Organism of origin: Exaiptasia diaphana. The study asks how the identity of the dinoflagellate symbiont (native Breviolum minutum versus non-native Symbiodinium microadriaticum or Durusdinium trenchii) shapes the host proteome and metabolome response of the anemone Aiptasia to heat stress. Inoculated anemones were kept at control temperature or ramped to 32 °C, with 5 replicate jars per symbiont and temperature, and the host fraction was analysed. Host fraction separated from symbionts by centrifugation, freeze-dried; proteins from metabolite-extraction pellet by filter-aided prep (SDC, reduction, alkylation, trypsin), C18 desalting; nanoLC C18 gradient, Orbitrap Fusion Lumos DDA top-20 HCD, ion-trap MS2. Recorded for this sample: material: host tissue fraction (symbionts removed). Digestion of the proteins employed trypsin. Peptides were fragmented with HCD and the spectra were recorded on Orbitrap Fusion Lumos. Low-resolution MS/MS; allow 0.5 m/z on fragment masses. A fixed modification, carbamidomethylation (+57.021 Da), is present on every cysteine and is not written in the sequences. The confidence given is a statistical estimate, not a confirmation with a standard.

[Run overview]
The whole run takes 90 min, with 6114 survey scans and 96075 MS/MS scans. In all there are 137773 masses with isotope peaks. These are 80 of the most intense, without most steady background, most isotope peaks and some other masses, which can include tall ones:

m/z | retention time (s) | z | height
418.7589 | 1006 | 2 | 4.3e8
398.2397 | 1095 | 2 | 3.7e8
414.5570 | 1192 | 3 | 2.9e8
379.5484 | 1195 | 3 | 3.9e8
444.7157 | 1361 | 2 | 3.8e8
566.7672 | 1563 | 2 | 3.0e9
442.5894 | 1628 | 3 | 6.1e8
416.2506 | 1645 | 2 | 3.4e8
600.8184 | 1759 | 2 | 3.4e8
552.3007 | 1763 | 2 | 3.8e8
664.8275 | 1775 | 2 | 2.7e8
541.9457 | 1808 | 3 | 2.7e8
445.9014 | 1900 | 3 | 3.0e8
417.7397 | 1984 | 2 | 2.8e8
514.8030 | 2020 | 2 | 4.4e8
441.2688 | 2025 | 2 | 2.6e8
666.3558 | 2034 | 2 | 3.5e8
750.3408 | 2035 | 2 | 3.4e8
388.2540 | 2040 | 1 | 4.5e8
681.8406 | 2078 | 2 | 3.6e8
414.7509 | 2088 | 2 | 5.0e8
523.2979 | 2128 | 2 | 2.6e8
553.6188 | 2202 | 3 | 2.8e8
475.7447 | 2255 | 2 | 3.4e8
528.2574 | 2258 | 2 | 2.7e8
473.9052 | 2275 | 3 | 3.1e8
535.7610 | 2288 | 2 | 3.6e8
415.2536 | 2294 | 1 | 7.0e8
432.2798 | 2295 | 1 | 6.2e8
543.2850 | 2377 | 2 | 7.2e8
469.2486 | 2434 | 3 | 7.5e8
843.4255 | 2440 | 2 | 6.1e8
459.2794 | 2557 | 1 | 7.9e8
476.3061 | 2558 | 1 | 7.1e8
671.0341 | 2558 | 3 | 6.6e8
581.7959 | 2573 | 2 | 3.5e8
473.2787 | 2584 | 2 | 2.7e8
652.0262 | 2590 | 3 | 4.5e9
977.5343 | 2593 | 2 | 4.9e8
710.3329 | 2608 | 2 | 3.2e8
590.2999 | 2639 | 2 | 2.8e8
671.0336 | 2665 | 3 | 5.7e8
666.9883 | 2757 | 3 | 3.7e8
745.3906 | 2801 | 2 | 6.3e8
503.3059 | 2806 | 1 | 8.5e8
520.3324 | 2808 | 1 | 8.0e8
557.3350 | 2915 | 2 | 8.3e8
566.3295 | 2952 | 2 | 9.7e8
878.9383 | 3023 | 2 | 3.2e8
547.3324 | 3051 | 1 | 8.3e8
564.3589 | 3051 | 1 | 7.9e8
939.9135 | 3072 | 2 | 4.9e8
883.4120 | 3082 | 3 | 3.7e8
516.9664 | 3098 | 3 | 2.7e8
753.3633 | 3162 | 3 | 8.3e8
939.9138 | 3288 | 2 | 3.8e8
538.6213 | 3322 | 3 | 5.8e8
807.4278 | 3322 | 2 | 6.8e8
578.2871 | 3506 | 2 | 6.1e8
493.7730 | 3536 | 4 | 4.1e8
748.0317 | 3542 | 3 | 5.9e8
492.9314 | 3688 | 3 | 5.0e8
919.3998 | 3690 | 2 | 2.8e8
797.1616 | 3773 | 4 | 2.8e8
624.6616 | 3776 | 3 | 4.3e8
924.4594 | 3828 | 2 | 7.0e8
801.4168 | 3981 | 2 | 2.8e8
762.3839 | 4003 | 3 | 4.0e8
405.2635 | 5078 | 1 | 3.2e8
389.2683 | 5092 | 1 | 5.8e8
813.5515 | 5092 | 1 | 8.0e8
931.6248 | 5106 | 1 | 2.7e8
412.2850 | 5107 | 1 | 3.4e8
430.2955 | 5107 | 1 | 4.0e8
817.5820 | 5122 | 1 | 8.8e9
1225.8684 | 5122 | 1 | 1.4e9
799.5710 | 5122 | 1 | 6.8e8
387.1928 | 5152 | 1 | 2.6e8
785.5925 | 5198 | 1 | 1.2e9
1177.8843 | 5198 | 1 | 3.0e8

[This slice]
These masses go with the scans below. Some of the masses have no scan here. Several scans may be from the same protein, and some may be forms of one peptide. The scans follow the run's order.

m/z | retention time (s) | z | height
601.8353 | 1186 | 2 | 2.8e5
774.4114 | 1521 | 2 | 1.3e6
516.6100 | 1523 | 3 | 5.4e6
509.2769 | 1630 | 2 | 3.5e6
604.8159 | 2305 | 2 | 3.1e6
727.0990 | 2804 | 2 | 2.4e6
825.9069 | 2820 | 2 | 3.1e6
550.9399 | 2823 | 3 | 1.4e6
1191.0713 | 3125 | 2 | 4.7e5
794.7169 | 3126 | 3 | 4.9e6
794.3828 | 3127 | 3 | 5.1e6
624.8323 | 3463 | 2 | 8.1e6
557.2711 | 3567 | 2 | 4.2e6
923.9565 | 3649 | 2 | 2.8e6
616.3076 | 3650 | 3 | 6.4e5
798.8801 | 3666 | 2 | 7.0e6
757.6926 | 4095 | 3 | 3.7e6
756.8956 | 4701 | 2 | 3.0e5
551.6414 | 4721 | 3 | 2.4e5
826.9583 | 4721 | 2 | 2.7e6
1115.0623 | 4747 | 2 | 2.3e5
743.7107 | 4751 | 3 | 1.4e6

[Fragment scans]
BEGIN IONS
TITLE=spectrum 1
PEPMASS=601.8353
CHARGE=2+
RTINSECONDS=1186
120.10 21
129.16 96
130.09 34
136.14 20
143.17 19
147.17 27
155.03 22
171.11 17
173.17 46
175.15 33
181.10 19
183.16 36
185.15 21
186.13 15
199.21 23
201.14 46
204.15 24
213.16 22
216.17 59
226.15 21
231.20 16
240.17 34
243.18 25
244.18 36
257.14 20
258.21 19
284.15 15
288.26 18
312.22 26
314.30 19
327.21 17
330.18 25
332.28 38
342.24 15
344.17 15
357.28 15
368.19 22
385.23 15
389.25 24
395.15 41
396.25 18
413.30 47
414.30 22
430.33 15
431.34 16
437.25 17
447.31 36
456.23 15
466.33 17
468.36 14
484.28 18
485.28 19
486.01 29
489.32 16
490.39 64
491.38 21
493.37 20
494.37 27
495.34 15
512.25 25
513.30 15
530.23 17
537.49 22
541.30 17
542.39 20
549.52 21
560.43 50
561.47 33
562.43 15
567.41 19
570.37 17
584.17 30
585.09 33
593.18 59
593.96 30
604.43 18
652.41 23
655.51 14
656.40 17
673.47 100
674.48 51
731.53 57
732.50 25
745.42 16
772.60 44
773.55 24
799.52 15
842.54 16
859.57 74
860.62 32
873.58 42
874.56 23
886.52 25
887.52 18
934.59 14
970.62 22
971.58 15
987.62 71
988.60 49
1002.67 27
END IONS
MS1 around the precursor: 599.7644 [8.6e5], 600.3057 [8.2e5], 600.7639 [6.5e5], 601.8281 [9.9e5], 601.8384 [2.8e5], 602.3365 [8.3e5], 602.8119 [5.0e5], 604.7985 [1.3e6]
Peak identities: y1-H2O = 129.16; y1 = 147.17; a2 = 173.17; b2-H2O = 183.16; b2 = 201.14; y2 = 204.15; b3-H2O = 312.22; y3-H2O = 314.30; b3 = 330.18; y3 = 332.28; b4-H2O = 413.30; y4-NH3 = 430.33; b4 = 431.34; y4 = 447.31; b5-H2O = 512.25; b5 = 530.23; y10^2 = 537.49; y5-H2O = 542.39; y5 = 560.43; precursor-H2O^2 = 593.18; y6-NH3 = 656.40; y6 = 673.47; y6 isotope = 674.48; y7 = 772.60; y7 isotope = 773.55; y8 = 873.58; y8 isotope = 874.56; y9 = 1002.67
Ranked matches:
1) EAETVLLDKGK [99%]
From: protein-tyrosine-phosphatase (A0A913X3Y5)

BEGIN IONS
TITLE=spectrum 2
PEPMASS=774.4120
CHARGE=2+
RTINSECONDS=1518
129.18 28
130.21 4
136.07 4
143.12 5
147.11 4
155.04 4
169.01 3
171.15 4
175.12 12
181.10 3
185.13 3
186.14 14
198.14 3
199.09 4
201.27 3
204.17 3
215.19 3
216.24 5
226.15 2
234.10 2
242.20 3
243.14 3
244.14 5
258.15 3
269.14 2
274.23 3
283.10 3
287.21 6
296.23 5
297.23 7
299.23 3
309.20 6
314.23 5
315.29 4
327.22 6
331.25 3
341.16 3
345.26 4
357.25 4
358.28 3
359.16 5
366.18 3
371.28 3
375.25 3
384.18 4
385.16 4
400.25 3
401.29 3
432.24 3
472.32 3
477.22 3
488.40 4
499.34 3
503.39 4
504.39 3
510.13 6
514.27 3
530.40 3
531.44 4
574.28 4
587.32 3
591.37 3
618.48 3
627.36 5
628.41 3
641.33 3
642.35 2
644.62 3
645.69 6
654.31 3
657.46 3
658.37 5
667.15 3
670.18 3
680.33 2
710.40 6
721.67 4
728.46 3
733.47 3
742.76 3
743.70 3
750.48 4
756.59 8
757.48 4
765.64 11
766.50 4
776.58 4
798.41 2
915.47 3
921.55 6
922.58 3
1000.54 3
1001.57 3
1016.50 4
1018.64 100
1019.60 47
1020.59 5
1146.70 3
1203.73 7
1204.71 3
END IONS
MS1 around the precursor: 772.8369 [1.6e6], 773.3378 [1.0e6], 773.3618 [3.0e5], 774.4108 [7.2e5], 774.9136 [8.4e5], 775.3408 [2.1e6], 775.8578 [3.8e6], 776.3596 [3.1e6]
Peak identities: imm(Y) = 136.07; y1 = 175.12; b2-H2O = 199.09; y2 = 274.23; b3-H2O = 327.22; b3 = 345.26; y3-H2O = 357.25; y3 = 375.25; b4-H2O = 384.18; b4-NH3 = 385.16; y4 = 488.40; b6 = 627.36; y6-NH3 = 733.47; y6 = 750.48; precursor-H2O^2 = 765.64; b8 = 798.41; y8 = 921.55; y8 isotope = 922.58; y9-NH3 = 1001.57; y9 = 1018.64; y9 isotope = 1019.60; y10 = 1146.70; y11 = 1203.73; y11 isotope = 1204.71
Ranked matches:
1) ESQGKPGNYVLTVR [99%]
From: protein-tyrosine-phosphatase (A0A913X3Y5)

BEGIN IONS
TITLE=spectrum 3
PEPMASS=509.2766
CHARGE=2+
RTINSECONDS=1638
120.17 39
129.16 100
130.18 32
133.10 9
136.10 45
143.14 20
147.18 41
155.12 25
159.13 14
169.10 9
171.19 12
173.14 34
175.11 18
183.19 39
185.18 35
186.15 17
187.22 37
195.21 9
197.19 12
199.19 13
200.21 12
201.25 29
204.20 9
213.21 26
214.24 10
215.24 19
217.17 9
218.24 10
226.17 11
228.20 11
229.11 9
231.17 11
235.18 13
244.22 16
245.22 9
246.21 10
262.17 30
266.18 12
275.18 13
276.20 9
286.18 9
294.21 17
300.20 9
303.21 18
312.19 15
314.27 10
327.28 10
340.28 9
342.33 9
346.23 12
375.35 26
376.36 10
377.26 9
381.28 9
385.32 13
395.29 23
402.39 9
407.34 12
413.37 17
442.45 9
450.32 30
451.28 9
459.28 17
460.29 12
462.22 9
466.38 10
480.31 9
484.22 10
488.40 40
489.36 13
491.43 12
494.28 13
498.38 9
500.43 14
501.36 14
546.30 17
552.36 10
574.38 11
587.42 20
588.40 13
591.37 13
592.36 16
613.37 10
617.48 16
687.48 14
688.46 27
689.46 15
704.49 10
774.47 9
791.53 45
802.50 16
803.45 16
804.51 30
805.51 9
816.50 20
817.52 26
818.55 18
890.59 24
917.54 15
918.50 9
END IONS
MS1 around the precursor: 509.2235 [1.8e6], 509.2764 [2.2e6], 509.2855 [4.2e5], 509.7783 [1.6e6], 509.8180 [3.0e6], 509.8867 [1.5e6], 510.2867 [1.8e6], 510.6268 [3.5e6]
Against scan 1, this peptide measures about 185.12 Da lighter. Shared peaks include that scan's b2 and y1. Shifted by that mass: that scan's y4 to 262.17 (y2 here), y5 to 375.35 (y3 here), y6 to 488.40 (y4 here), y7 to 587.42 (y5 here), y8 to 688.46 (y6 here).
Peak identities: y1-H2O = 129.16; y1 = 147.18; a2 = 173.14; b2-H2O = 183.19; b2 = 201.25; y2-H2O = 244.22; y2 = 262.17; b3-H2O = 312.19; y3 = 375.35; y4 = 488.40; y4 isotope = 489.36; precursor-H2O^2 = 500.43; y5 = 587.42; y6 = 688.46; y6 isotope = 689.46; y7 = 817.52; y7 isotope = 818.55
Ranked matches:
1) EAETVLLDK [99%]
From: protein-tyrosine-phosphatase (A0A913X3Y5)

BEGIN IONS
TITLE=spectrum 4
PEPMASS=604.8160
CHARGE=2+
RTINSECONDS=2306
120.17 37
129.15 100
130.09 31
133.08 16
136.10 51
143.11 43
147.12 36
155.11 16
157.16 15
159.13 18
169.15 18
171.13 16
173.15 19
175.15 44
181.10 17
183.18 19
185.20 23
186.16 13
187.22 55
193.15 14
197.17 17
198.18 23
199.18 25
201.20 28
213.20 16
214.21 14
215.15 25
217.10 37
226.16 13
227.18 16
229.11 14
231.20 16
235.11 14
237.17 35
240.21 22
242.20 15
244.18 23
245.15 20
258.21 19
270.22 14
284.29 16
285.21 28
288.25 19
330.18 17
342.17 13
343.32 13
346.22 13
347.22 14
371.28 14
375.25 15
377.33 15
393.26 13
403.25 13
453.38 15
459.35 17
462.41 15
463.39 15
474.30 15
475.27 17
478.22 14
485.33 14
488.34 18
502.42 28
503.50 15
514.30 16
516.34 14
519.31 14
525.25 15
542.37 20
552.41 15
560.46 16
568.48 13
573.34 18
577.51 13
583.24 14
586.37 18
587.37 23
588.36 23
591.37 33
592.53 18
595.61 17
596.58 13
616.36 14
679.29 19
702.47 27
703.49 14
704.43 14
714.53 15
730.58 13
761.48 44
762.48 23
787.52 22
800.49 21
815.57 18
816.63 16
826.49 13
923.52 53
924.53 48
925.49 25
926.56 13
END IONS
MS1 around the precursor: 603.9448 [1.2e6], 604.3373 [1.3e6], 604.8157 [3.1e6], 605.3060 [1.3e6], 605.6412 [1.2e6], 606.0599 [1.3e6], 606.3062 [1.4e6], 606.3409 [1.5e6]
Peak identities: imm(Y) = 136.10; a2 = 143.11; y1-H2O = 157.16; b2 = 171.13; y1 = 175.15; b3 = 285.21; y3 = 377.33; y4 = 478.22; y5-H2O = 573.34; y5 = 591.37; y6 = 704.43; y7 = 761.48; y7 isotope = 762.48; y8 = 924.53; y8 isotope = 925.49
Ranked matches:
1) LGNYGILTSDR [99%]
From: Uncharacterized protein (A0A913XZQ4)

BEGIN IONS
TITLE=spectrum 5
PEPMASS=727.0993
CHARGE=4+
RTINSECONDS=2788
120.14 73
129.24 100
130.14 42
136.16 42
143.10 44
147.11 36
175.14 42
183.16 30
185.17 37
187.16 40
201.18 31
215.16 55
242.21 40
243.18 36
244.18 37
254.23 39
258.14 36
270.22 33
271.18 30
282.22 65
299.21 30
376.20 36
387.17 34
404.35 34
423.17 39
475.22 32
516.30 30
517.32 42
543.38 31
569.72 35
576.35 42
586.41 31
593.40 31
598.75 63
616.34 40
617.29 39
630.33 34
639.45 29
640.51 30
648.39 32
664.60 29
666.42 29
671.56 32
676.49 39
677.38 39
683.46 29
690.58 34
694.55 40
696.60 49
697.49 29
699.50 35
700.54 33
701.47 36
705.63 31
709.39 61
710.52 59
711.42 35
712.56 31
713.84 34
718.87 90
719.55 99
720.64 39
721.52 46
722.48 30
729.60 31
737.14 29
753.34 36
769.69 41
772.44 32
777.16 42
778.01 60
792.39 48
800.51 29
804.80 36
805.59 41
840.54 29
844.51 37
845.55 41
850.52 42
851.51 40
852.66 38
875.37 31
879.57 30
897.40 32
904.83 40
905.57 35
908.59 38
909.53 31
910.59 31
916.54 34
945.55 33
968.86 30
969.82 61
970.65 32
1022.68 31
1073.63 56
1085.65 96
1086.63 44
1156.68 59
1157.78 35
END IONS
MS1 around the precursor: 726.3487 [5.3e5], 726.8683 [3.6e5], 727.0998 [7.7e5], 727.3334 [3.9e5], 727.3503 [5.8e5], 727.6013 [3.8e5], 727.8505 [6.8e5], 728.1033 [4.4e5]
Peak identities: none
Ranked matches: no confident match

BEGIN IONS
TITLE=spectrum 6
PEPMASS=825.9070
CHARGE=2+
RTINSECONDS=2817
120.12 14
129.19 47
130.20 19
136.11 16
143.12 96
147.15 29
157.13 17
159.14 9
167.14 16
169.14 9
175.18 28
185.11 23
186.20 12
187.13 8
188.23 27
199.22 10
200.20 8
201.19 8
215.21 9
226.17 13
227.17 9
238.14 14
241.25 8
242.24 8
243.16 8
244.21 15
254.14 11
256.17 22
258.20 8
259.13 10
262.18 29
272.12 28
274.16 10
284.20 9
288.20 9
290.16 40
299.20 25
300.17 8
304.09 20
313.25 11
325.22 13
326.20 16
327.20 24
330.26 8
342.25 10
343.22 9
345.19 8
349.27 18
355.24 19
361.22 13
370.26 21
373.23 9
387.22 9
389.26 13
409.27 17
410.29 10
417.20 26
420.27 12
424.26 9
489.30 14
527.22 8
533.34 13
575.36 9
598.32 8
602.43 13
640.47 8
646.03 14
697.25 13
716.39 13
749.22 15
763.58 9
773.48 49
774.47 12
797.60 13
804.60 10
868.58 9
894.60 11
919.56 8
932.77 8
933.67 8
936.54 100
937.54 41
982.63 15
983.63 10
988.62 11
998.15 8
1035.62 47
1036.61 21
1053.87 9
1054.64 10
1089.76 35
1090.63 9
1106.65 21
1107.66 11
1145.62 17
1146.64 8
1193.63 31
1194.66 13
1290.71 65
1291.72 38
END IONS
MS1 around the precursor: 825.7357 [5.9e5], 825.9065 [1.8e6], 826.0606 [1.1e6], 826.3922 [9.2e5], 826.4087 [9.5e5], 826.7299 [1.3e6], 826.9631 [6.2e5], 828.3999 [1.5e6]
Peak identities: imm(Y) = 136.11; a2 = 147.15; b2-H2O or y1-H2O = 157.13; y1 or b2 = 175.18; a3 = 262.18; b3-H2O = 272.12; y2 = 288.20; b3 = 290.16; b4 = 361.22; y4 = 489.30; b6-H2O = 527.22; b7-H2O = 598.32; y5 = 602.43; y12^2 = 646.03; y6 = 716.39; y7 = 773.48; y7 isotope = 774.47; y8-NH3 = 919.56; y8 = 936.54; y8 isotope = 937.54; y9 = 1035.62; y9 isotope = 1036.61; y10 = 1106.65; y10 isotope = 1107.66; y11 = 1193.63; y11 isotope = 1194.66; y12 = 1290.71; y12 isotope = 1291.72
Ranked matches:
1) SSDAPSAVYGNLSNLR [99%]
From: protein-tyrosine-phosphatase (A0A913X3Y5)

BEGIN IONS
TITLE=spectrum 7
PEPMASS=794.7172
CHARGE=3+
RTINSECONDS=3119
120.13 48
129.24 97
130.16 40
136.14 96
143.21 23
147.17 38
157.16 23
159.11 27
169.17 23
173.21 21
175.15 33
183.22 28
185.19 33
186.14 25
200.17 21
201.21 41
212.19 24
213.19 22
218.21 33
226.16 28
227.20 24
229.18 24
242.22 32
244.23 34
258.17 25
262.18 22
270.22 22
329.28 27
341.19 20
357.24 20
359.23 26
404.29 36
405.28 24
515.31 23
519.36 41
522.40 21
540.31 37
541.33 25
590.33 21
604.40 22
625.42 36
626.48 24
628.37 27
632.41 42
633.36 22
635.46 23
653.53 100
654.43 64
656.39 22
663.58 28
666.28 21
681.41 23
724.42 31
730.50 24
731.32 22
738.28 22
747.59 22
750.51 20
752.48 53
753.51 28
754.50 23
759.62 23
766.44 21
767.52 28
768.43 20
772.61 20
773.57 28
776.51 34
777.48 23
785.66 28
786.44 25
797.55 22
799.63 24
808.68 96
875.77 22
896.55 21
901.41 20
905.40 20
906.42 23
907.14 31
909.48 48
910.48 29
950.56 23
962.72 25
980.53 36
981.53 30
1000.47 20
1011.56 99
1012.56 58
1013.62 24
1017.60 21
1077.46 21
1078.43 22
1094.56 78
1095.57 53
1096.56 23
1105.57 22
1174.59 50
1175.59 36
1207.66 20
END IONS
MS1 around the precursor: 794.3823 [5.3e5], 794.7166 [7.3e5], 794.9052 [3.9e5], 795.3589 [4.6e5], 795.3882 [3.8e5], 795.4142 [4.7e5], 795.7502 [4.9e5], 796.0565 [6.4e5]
Peak identities: y1-H2O = 129.24; imm(Y) = 136.14; y1 = 147.17; y2-H2O = 200.17; y2 = 218.21; b3 or y3-H2O = 329.28; y4 = 404.29; y5 = 519.36; b5 = 540.31; y11^2 = 604.40; y6 = 632.41; y6 isotope = 633.36; b12-H2O^2 or b6-H2O = 635.46; b6 = 653.53; b7 = 752.48; b7 isotope = 753.51; b16^2 = 875.77; b9 = 896.55; y8 = 909.48; y8 isotope = 910.48; y9 = 980.53; b10 = 1011.56; b10 isotope = 1012.56; y10 = 1094.56; y10 isotope = 1095.57; b11 = 1174.59; b11 isotope = 1175.59; y11 = 1207.66
Ranked matches:
1) GRDPNIVGSDYINANYLDGEAK at M+1 [99%]
From: protein-tyrosine-phosphatase (A0A913X3Y5)

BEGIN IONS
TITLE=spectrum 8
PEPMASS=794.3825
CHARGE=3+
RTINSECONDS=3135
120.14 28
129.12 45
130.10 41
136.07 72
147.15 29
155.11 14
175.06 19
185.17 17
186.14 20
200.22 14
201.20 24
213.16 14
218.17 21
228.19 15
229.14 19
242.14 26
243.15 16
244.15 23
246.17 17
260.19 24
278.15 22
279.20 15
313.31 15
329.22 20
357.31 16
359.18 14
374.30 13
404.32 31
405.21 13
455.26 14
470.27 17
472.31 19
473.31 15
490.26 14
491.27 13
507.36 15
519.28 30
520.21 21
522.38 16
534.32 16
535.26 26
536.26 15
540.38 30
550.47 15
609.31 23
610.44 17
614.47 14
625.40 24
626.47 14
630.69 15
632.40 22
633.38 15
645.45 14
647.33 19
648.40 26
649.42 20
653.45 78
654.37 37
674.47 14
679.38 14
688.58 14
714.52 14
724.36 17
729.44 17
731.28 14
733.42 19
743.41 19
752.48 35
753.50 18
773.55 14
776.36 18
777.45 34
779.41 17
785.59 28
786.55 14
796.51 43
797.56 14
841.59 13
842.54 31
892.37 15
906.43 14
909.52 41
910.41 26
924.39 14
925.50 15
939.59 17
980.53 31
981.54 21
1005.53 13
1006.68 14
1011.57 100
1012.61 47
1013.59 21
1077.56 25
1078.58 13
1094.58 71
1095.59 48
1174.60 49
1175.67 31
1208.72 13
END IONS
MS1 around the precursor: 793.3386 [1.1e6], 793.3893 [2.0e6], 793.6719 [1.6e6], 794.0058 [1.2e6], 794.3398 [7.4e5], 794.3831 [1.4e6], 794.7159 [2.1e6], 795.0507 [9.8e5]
Peak identities: y1-H2O = 129.12; imm(Y) = 136.07; y1 = 147.15; y2-H2O = 200.22; y2-NH3 = 201.20; y2 = 218.17; b3 = 329.22; y4 = 404.32; y5 = 519.28; b5 = 540.38; a6 = 625.40; y6 = 632.40; b6 = 653.45; b6 isotope = 654.37; y13^2 = 743.41; b7 = 752.48; b7 isotope = 753.50; y8 = 909.52; y8 isotope = 910.41; y9 = 980.53; y9 isotope = 981.54; b10 = 1011.57; b10 isotope = 1012.61; y10-NH3 = 1077.56; y10-NH3 isotope = 1078.58; y10 = 1094.58; y10 isotope = 1095.59; b11 = 1174.60; b11 isotope = 1175.67
Ranked matches:
1) GRDPNIVGSDYINANYLDGEAK [99%]
From: protein-tyrosine-phosphatase (A0A913X3Y5)

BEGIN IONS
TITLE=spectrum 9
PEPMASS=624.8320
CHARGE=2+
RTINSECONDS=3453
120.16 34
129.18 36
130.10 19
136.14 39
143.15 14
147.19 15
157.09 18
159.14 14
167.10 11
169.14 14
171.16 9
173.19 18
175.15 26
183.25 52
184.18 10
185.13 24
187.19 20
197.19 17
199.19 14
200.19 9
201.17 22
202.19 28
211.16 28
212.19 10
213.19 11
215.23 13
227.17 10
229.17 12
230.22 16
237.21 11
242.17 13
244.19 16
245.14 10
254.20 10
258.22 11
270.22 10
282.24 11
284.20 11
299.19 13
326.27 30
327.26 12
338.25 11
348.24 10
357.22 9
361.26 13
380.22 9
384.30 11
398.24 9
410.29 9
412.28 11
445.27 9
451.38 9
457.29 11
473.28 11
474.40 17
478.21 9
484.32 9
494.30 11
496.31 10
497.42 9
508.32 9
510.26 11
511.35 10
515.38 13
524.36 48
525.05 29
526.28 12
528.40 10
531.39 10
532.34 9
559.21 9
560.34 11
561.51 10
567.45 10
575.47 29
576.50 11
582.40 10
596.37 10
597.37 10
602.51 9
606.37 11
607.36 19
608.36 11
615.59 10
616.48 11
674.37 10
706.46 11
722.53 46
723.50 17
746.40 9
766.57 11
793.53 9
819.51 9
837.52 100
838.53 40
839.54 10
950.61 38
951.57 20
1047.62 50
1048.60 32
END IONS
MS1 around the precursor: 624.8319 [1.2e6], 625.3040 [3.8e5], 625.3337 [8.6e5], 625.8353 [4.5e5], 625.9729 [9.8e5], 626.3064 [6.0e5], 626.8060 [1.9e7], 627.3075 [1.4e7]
Peak identities: imm(F) = 120.16; y1 = 175.15; b2-NH3 = 185.13; b2 = 202.19; b3-NH3 = 282.24; b3 = 299.19; y3 = 361.26; a4 = 384.30; b4 = 412.28; y4 = 474.40; b5-NH3 = 510.26; y9^2 = 524.36; y5 = 575.47; y5 isotope = 576.50; b6 = 674.37; y6 = 722.53; y6 isotope = 723.50; y7-H2O = 819.51; y7 = 837.52; y7 isotope = 838.53; y8 = 950.61; y8 isotope = 951.57; y9 = 1047.62; y9 isotope = 1048.60
Ranked matches:
1) SNPLDFTLSVR [99%]
From: protein-tyrosine-phosphatase (A0A913X3Y5)

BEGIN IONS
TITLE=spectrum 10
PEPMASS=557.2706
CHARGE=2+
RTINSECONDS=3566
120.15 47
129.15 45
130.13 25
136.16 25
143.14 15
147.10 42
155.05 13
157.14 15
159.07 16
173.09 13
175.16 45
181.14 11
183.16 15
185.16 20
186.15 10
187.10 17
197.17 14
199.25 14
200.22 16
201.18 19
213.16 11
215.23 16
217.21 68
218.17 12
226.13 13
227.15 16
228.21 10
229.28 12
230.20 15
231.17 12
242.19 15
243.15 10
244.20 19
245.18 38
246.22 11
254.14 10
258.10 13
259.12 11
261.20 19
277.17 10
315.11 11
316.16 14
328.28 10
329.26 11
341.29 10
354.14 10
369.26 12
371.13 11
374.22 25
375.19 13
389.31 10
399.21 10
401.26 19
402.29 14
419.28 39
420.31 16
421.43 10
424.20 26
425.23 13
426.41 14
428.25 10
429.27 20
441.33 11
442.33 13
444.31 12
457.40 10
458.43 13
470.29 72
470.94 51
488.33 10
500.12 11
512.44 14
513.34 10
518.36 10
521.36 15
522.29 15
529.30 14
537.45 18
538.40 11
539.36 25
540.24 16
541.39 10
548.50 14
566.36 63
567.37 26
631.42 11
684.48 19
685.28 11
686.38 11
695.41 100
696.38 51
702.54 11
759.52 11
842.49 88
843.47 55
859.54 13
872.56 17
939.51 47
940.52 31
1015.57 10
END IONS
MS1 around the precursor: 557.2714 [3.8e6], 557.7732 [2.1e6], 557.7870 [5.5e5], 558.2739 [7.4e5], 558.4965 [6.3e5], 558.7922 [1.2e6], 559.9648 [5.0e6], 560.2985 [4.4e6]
Peak identities: imm(F) = 120.15; a2 = 147.10; b2-H2O or y1-H2O = 157.14; y1 or b2 = 175.16; a3 = 244.20; b3-H2O = 254.14; b4-H2O or y3-H2O = 401.26; y3 or b4 = 419.28; y7^2 = 470.29; precursor-H2O^2 = 548.50; y4 = 566.36; y4 isotope = 567.37; y5 = 695.41; y5 isotope = 696.38; y6 = 842.49; y6 isotope = 843.47; y7 = 939.51; y7 isotope = 940.52
Ranked matches:
1) SSPFEFPFR [99%]
From: Uncharacterized protein (A0A913XZQ4)

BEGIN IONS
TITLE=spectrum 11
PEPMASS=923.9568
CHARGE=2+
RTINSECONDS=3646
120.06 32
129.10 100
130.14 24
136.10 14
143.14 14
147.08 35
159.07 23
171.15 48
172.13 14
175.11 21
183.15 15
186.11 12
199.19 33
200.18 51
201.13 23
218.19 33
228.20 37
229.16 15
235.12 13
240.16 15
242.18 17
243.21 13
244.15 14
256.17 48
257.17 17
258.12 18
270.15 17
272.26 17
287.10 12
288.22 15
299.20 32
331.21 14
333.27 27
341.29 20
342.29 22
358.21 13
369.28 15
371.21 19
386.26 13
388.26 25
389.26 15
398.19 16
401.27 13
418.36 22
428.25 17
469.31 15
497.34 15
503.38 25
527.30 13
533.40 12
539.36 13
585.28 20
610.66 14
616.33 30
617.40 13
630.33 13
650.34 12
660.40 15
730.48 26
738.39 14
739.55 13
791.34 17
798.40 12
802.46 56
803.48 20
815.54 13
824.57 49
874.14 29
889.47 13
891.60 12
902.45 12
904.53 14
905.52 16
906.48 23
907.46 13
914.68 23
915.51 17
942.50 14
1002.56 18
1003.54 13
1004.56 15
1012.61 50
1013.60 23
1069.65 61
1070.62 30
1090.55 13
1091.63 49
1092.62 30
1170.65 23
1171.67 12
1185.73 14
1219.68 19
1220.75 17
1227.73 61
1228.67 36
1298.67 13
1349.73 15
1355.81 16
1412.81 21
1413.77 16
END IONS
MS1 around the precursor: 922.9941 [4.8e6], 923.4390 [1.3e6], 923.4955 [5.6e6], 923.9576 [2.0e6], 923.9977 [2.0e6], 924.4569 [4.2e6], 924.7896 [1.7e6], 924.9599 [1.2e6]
Peak identities: imm(F) = 120.06; imm(W) = 159.07; y1 = 175.11; b2-H2O = 183.15; b2 = 201.13; y2-H2O = 256.17; b3-H2O = 270.15; b3 = 288.22; y3-NH3 = 371.21; y3 = 388.26; y4 = 503.38; y5 = 616.33; y5 isotope = 617.40; b7-NH3 = 660.40; y6 = 802.46; y6 isotope = 803.48; y8 = 1012.61; y8 isotope = 1013.60; y9 = 1069.65; y9 isotope = 1070.62; y10 = 1170.65; y10 isotope = 1171.67; y11 = 1227.73; y11 isotope = 1228.67; y12 = 1355.81; y13 = 1412.81; y13 isotope = 1413.77
Ranked matches:
1) EASFGQGTGPIWLDNVR [99%]
From: Uncharacterized protein (A0A913XZQ4)

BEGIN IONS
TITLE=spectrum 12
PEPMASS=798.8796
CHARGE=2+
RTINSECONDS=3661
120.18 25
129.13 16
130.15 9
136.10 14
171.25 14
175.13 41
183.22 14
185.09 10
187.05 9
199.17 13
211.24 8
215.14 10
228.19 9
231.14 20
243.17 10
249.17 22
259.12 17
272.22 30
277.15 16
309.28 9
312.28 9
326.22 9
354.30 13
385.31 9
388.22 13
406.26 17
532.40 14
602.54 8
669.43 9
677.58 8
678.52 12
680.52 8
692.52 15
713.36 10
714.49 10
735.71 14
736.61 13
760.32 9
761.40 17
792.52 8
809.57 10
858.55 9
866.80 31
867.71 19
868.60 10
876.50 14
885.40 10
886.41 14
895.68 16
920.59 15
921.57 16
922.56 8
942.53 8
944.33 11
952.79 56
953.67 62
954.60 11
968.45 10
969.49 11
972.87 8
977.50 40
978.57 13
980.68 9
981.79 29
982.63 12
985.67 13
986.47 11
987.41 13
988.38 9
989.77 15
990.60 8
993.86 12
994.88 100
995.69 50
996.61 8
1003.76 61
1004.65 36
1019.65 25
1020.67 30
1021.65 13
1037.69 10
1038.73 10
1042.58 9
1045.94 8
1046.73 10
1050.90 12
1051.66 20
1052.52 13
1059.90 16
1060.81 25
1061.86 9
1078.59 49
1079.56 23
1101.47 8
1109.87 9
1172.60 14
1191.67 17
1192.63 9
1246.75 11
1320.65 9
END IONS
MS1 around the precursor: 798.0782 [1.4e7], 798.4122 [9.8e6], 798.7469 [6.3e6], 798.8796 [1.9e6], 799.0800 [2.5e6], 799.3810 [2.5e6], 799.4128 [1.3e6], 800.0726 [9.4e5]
Peak identities: imm(F) = 120.18; y1 = 175.13; a2 = 249.17; b2-H2O = 259.12; y2 = 272.22; b2 = 277.15; y3 = 385.31; b3-H2O = 388.22; b3 = 406.26; y4 = 532.40; y6 = 761.40; y7 = 876.50; y8 = 977.50; y8 isotope = 978.57; y9 = 1078.59; y9 isotope = 1079.56; y10 = 1191.67; y10 isotope = 1192.63; y11 = 1320.65
Ranked matches:
1) EFELTTDNDFIPR [99%]
From: protein-tyrosine-phosphatase (A0A913X3Y5)

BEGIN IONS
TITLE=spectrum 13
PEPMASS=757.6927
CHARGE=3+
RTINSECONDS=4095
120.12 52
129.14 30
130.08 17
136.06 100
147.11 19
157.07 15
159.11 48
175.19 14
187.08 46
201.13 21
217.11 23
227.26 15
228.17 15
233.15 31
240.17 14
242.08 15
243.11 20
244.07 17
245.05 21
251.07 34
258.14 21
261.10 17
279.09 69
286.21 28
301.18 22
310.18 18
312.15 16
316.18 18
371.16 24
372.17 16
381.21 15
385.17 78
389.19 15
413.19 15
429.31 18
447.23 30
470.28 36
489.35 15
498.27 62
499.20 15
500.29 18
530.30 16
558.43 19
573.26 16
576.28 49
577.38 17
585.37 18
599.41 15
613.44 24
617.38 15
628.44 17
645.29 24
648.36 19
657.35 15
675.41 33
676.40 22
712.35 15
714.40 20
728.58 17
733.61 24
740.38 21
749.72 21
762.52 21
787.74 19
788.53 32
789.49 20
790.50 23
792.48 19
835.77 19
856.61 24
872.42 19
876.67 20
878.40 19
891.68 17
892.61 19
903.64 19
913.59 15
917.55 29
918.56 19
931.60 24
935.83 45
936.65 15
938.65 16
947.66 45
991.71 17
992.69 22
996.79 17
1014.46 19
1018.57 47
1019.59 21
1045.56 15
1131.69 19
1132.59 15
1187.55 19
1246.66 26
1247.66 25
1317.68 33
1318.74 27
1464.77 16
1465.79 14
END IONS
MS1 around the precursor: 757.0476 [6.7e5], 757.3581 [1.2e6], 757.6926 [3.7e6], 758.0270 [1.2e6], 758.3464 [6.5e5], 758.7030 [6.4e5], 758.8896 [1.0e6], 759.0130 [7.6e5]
Peak identities: imm(F) = 120.12; y1-H2O = 129.14; imm(Y) = 136.06; y1 = 147.11; a2 = 251.07; b2-H2O = 261.10; b2 = 279.09; y2 = 310.18; y3 = 447.23; y4 = 576.28; y4 isotope = 577.38; y5-H2O = 657.35; y5 = 675.41; y6 = 788.53; y6 isotope = 789.49; y7 = 917.55; y18^2 = 996.79; y8 = 1018.57; y8 isotope = 1019.59; y9 = 1131.69; y9 isotope = 1132.59; y10 = 1246.66; y10 isotope = 1247.66; y11 = 1317.68; y11 isotope = 1318.74; y12 = 1464.77; y12 isotope = 1465.79
Ranked matches:
1) YDVGGGEQFADLTELVEHYK at M+1 [99%]
From: protein-tyrosine-phosphatase (A0A913X3Y5)

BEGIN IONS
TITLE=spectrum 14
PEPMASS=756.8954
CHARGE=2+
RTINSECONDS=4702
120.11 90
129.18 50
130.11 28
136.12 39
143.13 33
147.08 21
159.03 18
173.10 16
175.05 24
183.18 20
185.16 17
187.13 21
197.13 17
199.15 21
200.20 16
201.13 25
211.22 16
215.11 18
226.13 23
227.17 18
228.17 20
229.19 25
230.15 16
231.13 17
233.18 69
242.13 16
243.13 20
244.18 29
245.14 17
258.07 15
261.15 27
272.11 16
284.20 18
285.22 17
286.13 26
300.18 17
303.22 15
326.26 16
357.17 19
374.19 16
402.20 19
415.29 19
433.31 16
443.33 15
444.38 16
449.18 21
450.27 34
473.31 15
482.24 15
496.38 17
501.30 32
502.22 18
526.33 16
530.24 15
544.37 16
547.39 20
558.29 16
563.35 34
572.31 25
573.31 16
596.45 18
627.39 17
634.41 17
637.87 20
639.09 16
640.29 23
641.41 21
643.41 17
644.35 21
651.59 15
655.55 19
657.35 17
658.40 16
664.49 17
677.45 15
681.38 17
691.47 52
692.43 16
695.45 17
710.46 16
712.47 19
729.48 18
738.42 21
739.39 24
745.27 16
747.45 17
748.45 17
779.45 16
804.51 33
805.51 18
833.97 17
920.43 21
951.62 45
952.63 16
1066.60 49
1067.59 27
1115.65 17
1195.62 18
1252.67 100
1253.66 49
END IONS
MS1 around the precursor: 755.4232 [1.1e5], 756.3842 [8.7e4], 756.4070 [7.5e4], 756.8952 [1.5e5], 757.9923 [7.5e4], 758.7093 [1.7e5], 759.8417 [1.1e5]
Peak identities: imm(F) = 120.11; y1 = 175.05; a2 = 233.18; b2-H2O = 243.13; b2 = 261.15; y2-NH3 = 286.13; b3-H2O = 300.18; y2 = 303.22; y3 = 450.27; y4 = 563.35; y5 = 691.47; y5 isotope = 692.43; y6 = 804.51; y6 isotope = 805.51; y7 = 951.62; y7 isotope = 952.63; y8 = 1066.60; y8 isotope = 1067.59; y9 = 1195.62; y10 = 1252.67; y10 isotope = 1253.66
Ranked matches:
1) IFGEDFIQLFQR [99%]
From: Uncharacterized protein (A0A913XR09)

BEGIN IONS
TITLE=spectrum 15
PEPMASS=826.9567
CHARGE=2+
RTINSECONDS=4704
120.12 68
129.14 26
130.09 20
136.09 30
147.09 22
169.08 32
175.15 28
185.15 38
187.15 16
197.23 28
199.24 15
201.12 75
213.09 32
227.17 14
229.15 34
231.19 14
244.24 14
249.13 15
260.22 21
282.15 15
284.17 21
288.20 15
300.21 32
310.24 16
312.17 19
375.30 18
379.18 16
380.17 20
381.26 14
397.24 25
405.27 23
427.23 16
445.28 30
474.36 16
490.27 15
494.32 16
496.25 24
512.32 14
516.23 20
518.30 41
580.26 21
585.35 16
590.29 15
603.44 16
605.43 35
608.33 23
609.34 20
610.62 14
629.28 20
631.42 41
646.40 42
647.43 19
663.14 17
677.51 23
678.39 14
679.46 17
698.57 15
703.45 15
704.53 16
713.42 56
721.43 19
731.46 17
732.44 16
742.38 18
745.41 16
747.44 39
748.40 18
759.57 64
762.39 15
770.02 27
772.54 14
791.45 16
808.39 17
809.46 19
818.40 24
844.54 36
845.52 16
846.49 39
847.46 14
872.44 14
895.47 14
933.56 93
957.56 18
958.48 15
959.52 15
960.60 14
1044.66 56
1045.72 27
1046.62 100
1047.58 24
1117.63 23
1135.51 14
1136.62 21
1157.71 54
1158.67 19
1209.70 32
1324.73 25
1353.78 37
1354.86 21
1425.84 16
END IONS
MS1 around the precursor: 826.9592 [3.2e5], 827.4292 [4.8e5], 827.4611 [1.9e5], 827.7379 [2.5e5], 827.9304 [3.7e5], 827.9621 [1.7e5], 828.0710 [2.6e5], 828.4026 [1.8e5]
Peak identities: y1-H2O = 129.14; y1 = 147.09; a2 = 185.15; b2 = 213.09; y2 = 260.22; b3-H2O = 282.15; b3 = 300.21; y3 = 375.30; b4-H2O = 379.18; b4 = 397.24; y4 = 474.36; b5 = 496.25; y5-H2O = 585.35; y5 = 603.44; b6 = 609.34; y12^2 = 677.51; y6-H2O = 713.42; y6 = 731.46; b8-H2O = 791.45; b8 = 809.46; y7 = 844.54; y7 isotope = 845.52; y8 = 957.56; y9 = 1044.66; y9 isotope = 1045.72; y10 = 1157.71; y10 isotope = 1158.67; y12 = 1353.78; y12 isotope = 1354.86
Ranked matches:
1) DPSPVLSILQEVDLK [99%]
From: protein-tyrosine-phosphatase (A0A913X3Y5)

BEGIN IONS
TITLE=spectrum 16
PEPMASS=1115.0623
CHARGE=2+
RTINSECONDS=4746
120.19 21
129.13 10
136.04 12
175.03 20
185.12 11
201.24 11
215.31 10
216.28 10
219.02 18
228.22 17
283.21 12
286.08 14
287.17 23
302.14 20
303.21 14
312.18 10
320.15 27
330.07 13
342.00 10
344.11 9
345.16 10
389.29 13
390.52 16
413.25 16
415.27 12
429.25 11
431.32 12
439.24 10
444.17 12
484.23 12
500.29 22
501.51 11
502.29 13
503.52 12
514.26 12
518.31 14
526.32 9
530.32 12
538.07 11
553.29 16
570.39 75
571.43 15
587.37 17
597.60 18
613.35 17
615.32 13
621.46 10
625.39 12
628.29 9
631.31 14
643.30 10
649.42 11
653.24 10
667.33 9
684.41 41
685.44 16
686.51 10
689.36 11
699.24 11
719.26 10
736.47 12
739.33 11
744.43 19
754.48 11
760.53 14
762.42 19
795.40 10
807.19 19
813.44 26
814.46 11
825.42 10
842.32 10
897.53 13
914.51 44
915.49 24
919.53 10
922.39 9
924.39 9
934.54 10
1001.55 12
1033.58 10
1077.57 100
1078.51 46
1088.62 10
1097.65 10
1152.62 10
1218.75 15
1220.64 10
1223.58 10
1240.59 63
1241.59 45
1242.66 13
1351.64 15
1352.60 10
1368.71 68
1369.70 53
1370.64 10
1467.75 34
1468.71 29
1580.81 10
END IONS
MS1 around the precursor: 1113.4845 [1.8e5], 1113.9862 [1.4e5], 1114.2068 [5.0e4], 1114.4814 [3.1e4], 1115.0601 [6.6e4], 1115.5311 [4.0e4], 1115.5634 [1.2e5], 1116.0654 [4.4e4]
Peak identities: imm(Y) = 136.04; y1 = 175.03; b2 = 219.02; b3-H2O = 302.14; b3 = 320.15; b4-H2O = 415.27; b5-H2O = 502.29; y5-NH3 = 553.29; y5 = 570.39; y5 isotope = 571.43; b6-H2O = 631.31; b6 = 649.42; y6-NH3 = 667.33; y6 = 684.41; y6 isotope = 685.44; b7-H2O = 744.43; b7 = 762.42; y7-H2O = 795.40; y7 = 813.44; y7 isotope = 814.46; y8 = 914.51; y8 isotope = 915.49; y9 = 1077.57; y9 isotope = 1078.51; b10 = 1152.62; y10-NH3 = 1223.58; y10 = 1240.59; y10 isotope = 1241.59; y11-NH3 = 1351.64; y11-NH3 isotope = 1352.60; y11 = 1368.71; y11 isotope = 1369.70; y12 = 1467.75; y12 isotope = 1468.71; y13 = 1580.81
Ranked matches:
1) FATLSELVQYYTENPGQLR [99%]
From: protein-tyrosine-phosphatase (A0A913X3Y5)

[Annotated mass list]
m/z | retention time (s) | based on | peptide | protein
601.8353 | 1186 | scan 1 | EAETVLLDKGK | protein-tyrosine-phosphatase (A0A913X3Y5)
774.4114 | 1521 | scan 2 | ESQGKPGNYVLTVR | protein-tyrosine-phosphatase (A0A913X3Y5)
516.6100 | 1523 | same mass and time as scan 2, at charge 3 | ESQGKPGNYVLTVR | protein-tyrosine-phosphatase (A0A913X3Y5)
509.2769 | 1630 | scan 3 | EAETVLLDK | protein-tyrosine-phosphatase (A0A913X3Y5)
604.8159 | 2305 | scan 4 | LGNYGILTSDR | Uncharacterized protein (A0A913XZQ4)
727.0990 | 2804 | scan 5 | not assigned | -
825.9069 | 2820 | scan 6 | SSDAPSAVYGNLSNLR | protein-tyrosine-phosphatase (A0A913X3Y5)
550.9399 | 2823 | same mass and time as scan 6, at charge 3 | SSDAPSAVYGNLSNLR | protein-tyrosine-phosphatase (A0A913X3Y5)
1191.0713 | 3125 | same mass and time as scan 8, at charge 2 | GRDPNIVGSDYINANYLDGEAK | protein-tyrosine-phosphatase (A0A913X3Y5)
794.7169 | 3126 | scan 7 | GRDPNIVGSDYINANYLDGEAK at M+1 | protein-tyrosine-phosphatase (A0A913X3Y5)
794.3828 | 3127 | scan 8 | GRDPNIVGSDYINANYLDGEAK | protein-tyrosine-phosphatase (A0A913X3Y5)
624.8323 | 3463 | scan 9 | SNPLDFTLSVR | protein-tyrosine-phosphatase (A0A913X3Y5)
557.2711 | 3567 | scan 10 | SSPFEFPFR | Uncharacterized protein (A0A913XZQ4)
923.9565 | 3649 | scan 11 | EASFGQGTGPIWLDNVR | Uncharacterized protein (A0A913XZQ4)
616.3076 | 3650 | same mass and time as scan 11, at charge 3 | EASFGQGTGPIWLDNVR | Uncharacterized protein (A0A913XZQ4)
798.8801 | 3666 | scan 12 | EFELTTDNDFIPR | protein-tyrosine-phosphatase (A0A913X3Y5)
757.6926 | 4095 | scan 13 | YDVGGGEQFADLTELVEHYK at M+1 | protein-tyrosine-phosphatase (A0A913X3Y5)
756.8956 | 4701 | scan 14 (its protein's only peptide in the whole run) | IFGEDFIQLFQR | Uncharacterized protein (A0A913XR09) (rests on one peptide)
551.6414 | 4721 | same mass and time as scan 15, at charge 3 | DPSPVLSILQEVDLK | protein-tyrosine-phosphatase (A0A913X3Y5)
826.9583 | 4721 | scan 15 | DPSPVLSILQEVDLK | protein-tyrosine-phosphatase (A0A913X3Y5)
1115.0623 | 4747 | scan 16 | FATLSELVQYYTENPGQLR | protein-tyrosine-phosphatase (A0A913X3Y5)
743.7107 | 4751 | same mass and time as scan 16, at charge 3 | FATLSELVQYYTENPGQLR | protein-tyrosine-phosphatase (A0A913X3Y5)

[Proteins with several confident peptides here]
- Scans 1, 2, 3, 6, 7, 8, 9, 12, 13, 15 and 16: 10 peptides of protein-tyrosine-phosphatase (A0A913X3Y5). These scans cover residues 36-46, 71-89, 121-131, 139-152, 169-188, 283-304, 383-395, 413-427 and 513-528 of its 557 residues.
- Scans 4, 10 and 11: 3 peptides of Uncharacterized protein (A0A913XZQ4). These scans cover residues 401-411, 698-714 and 853-861 of its 890 residues.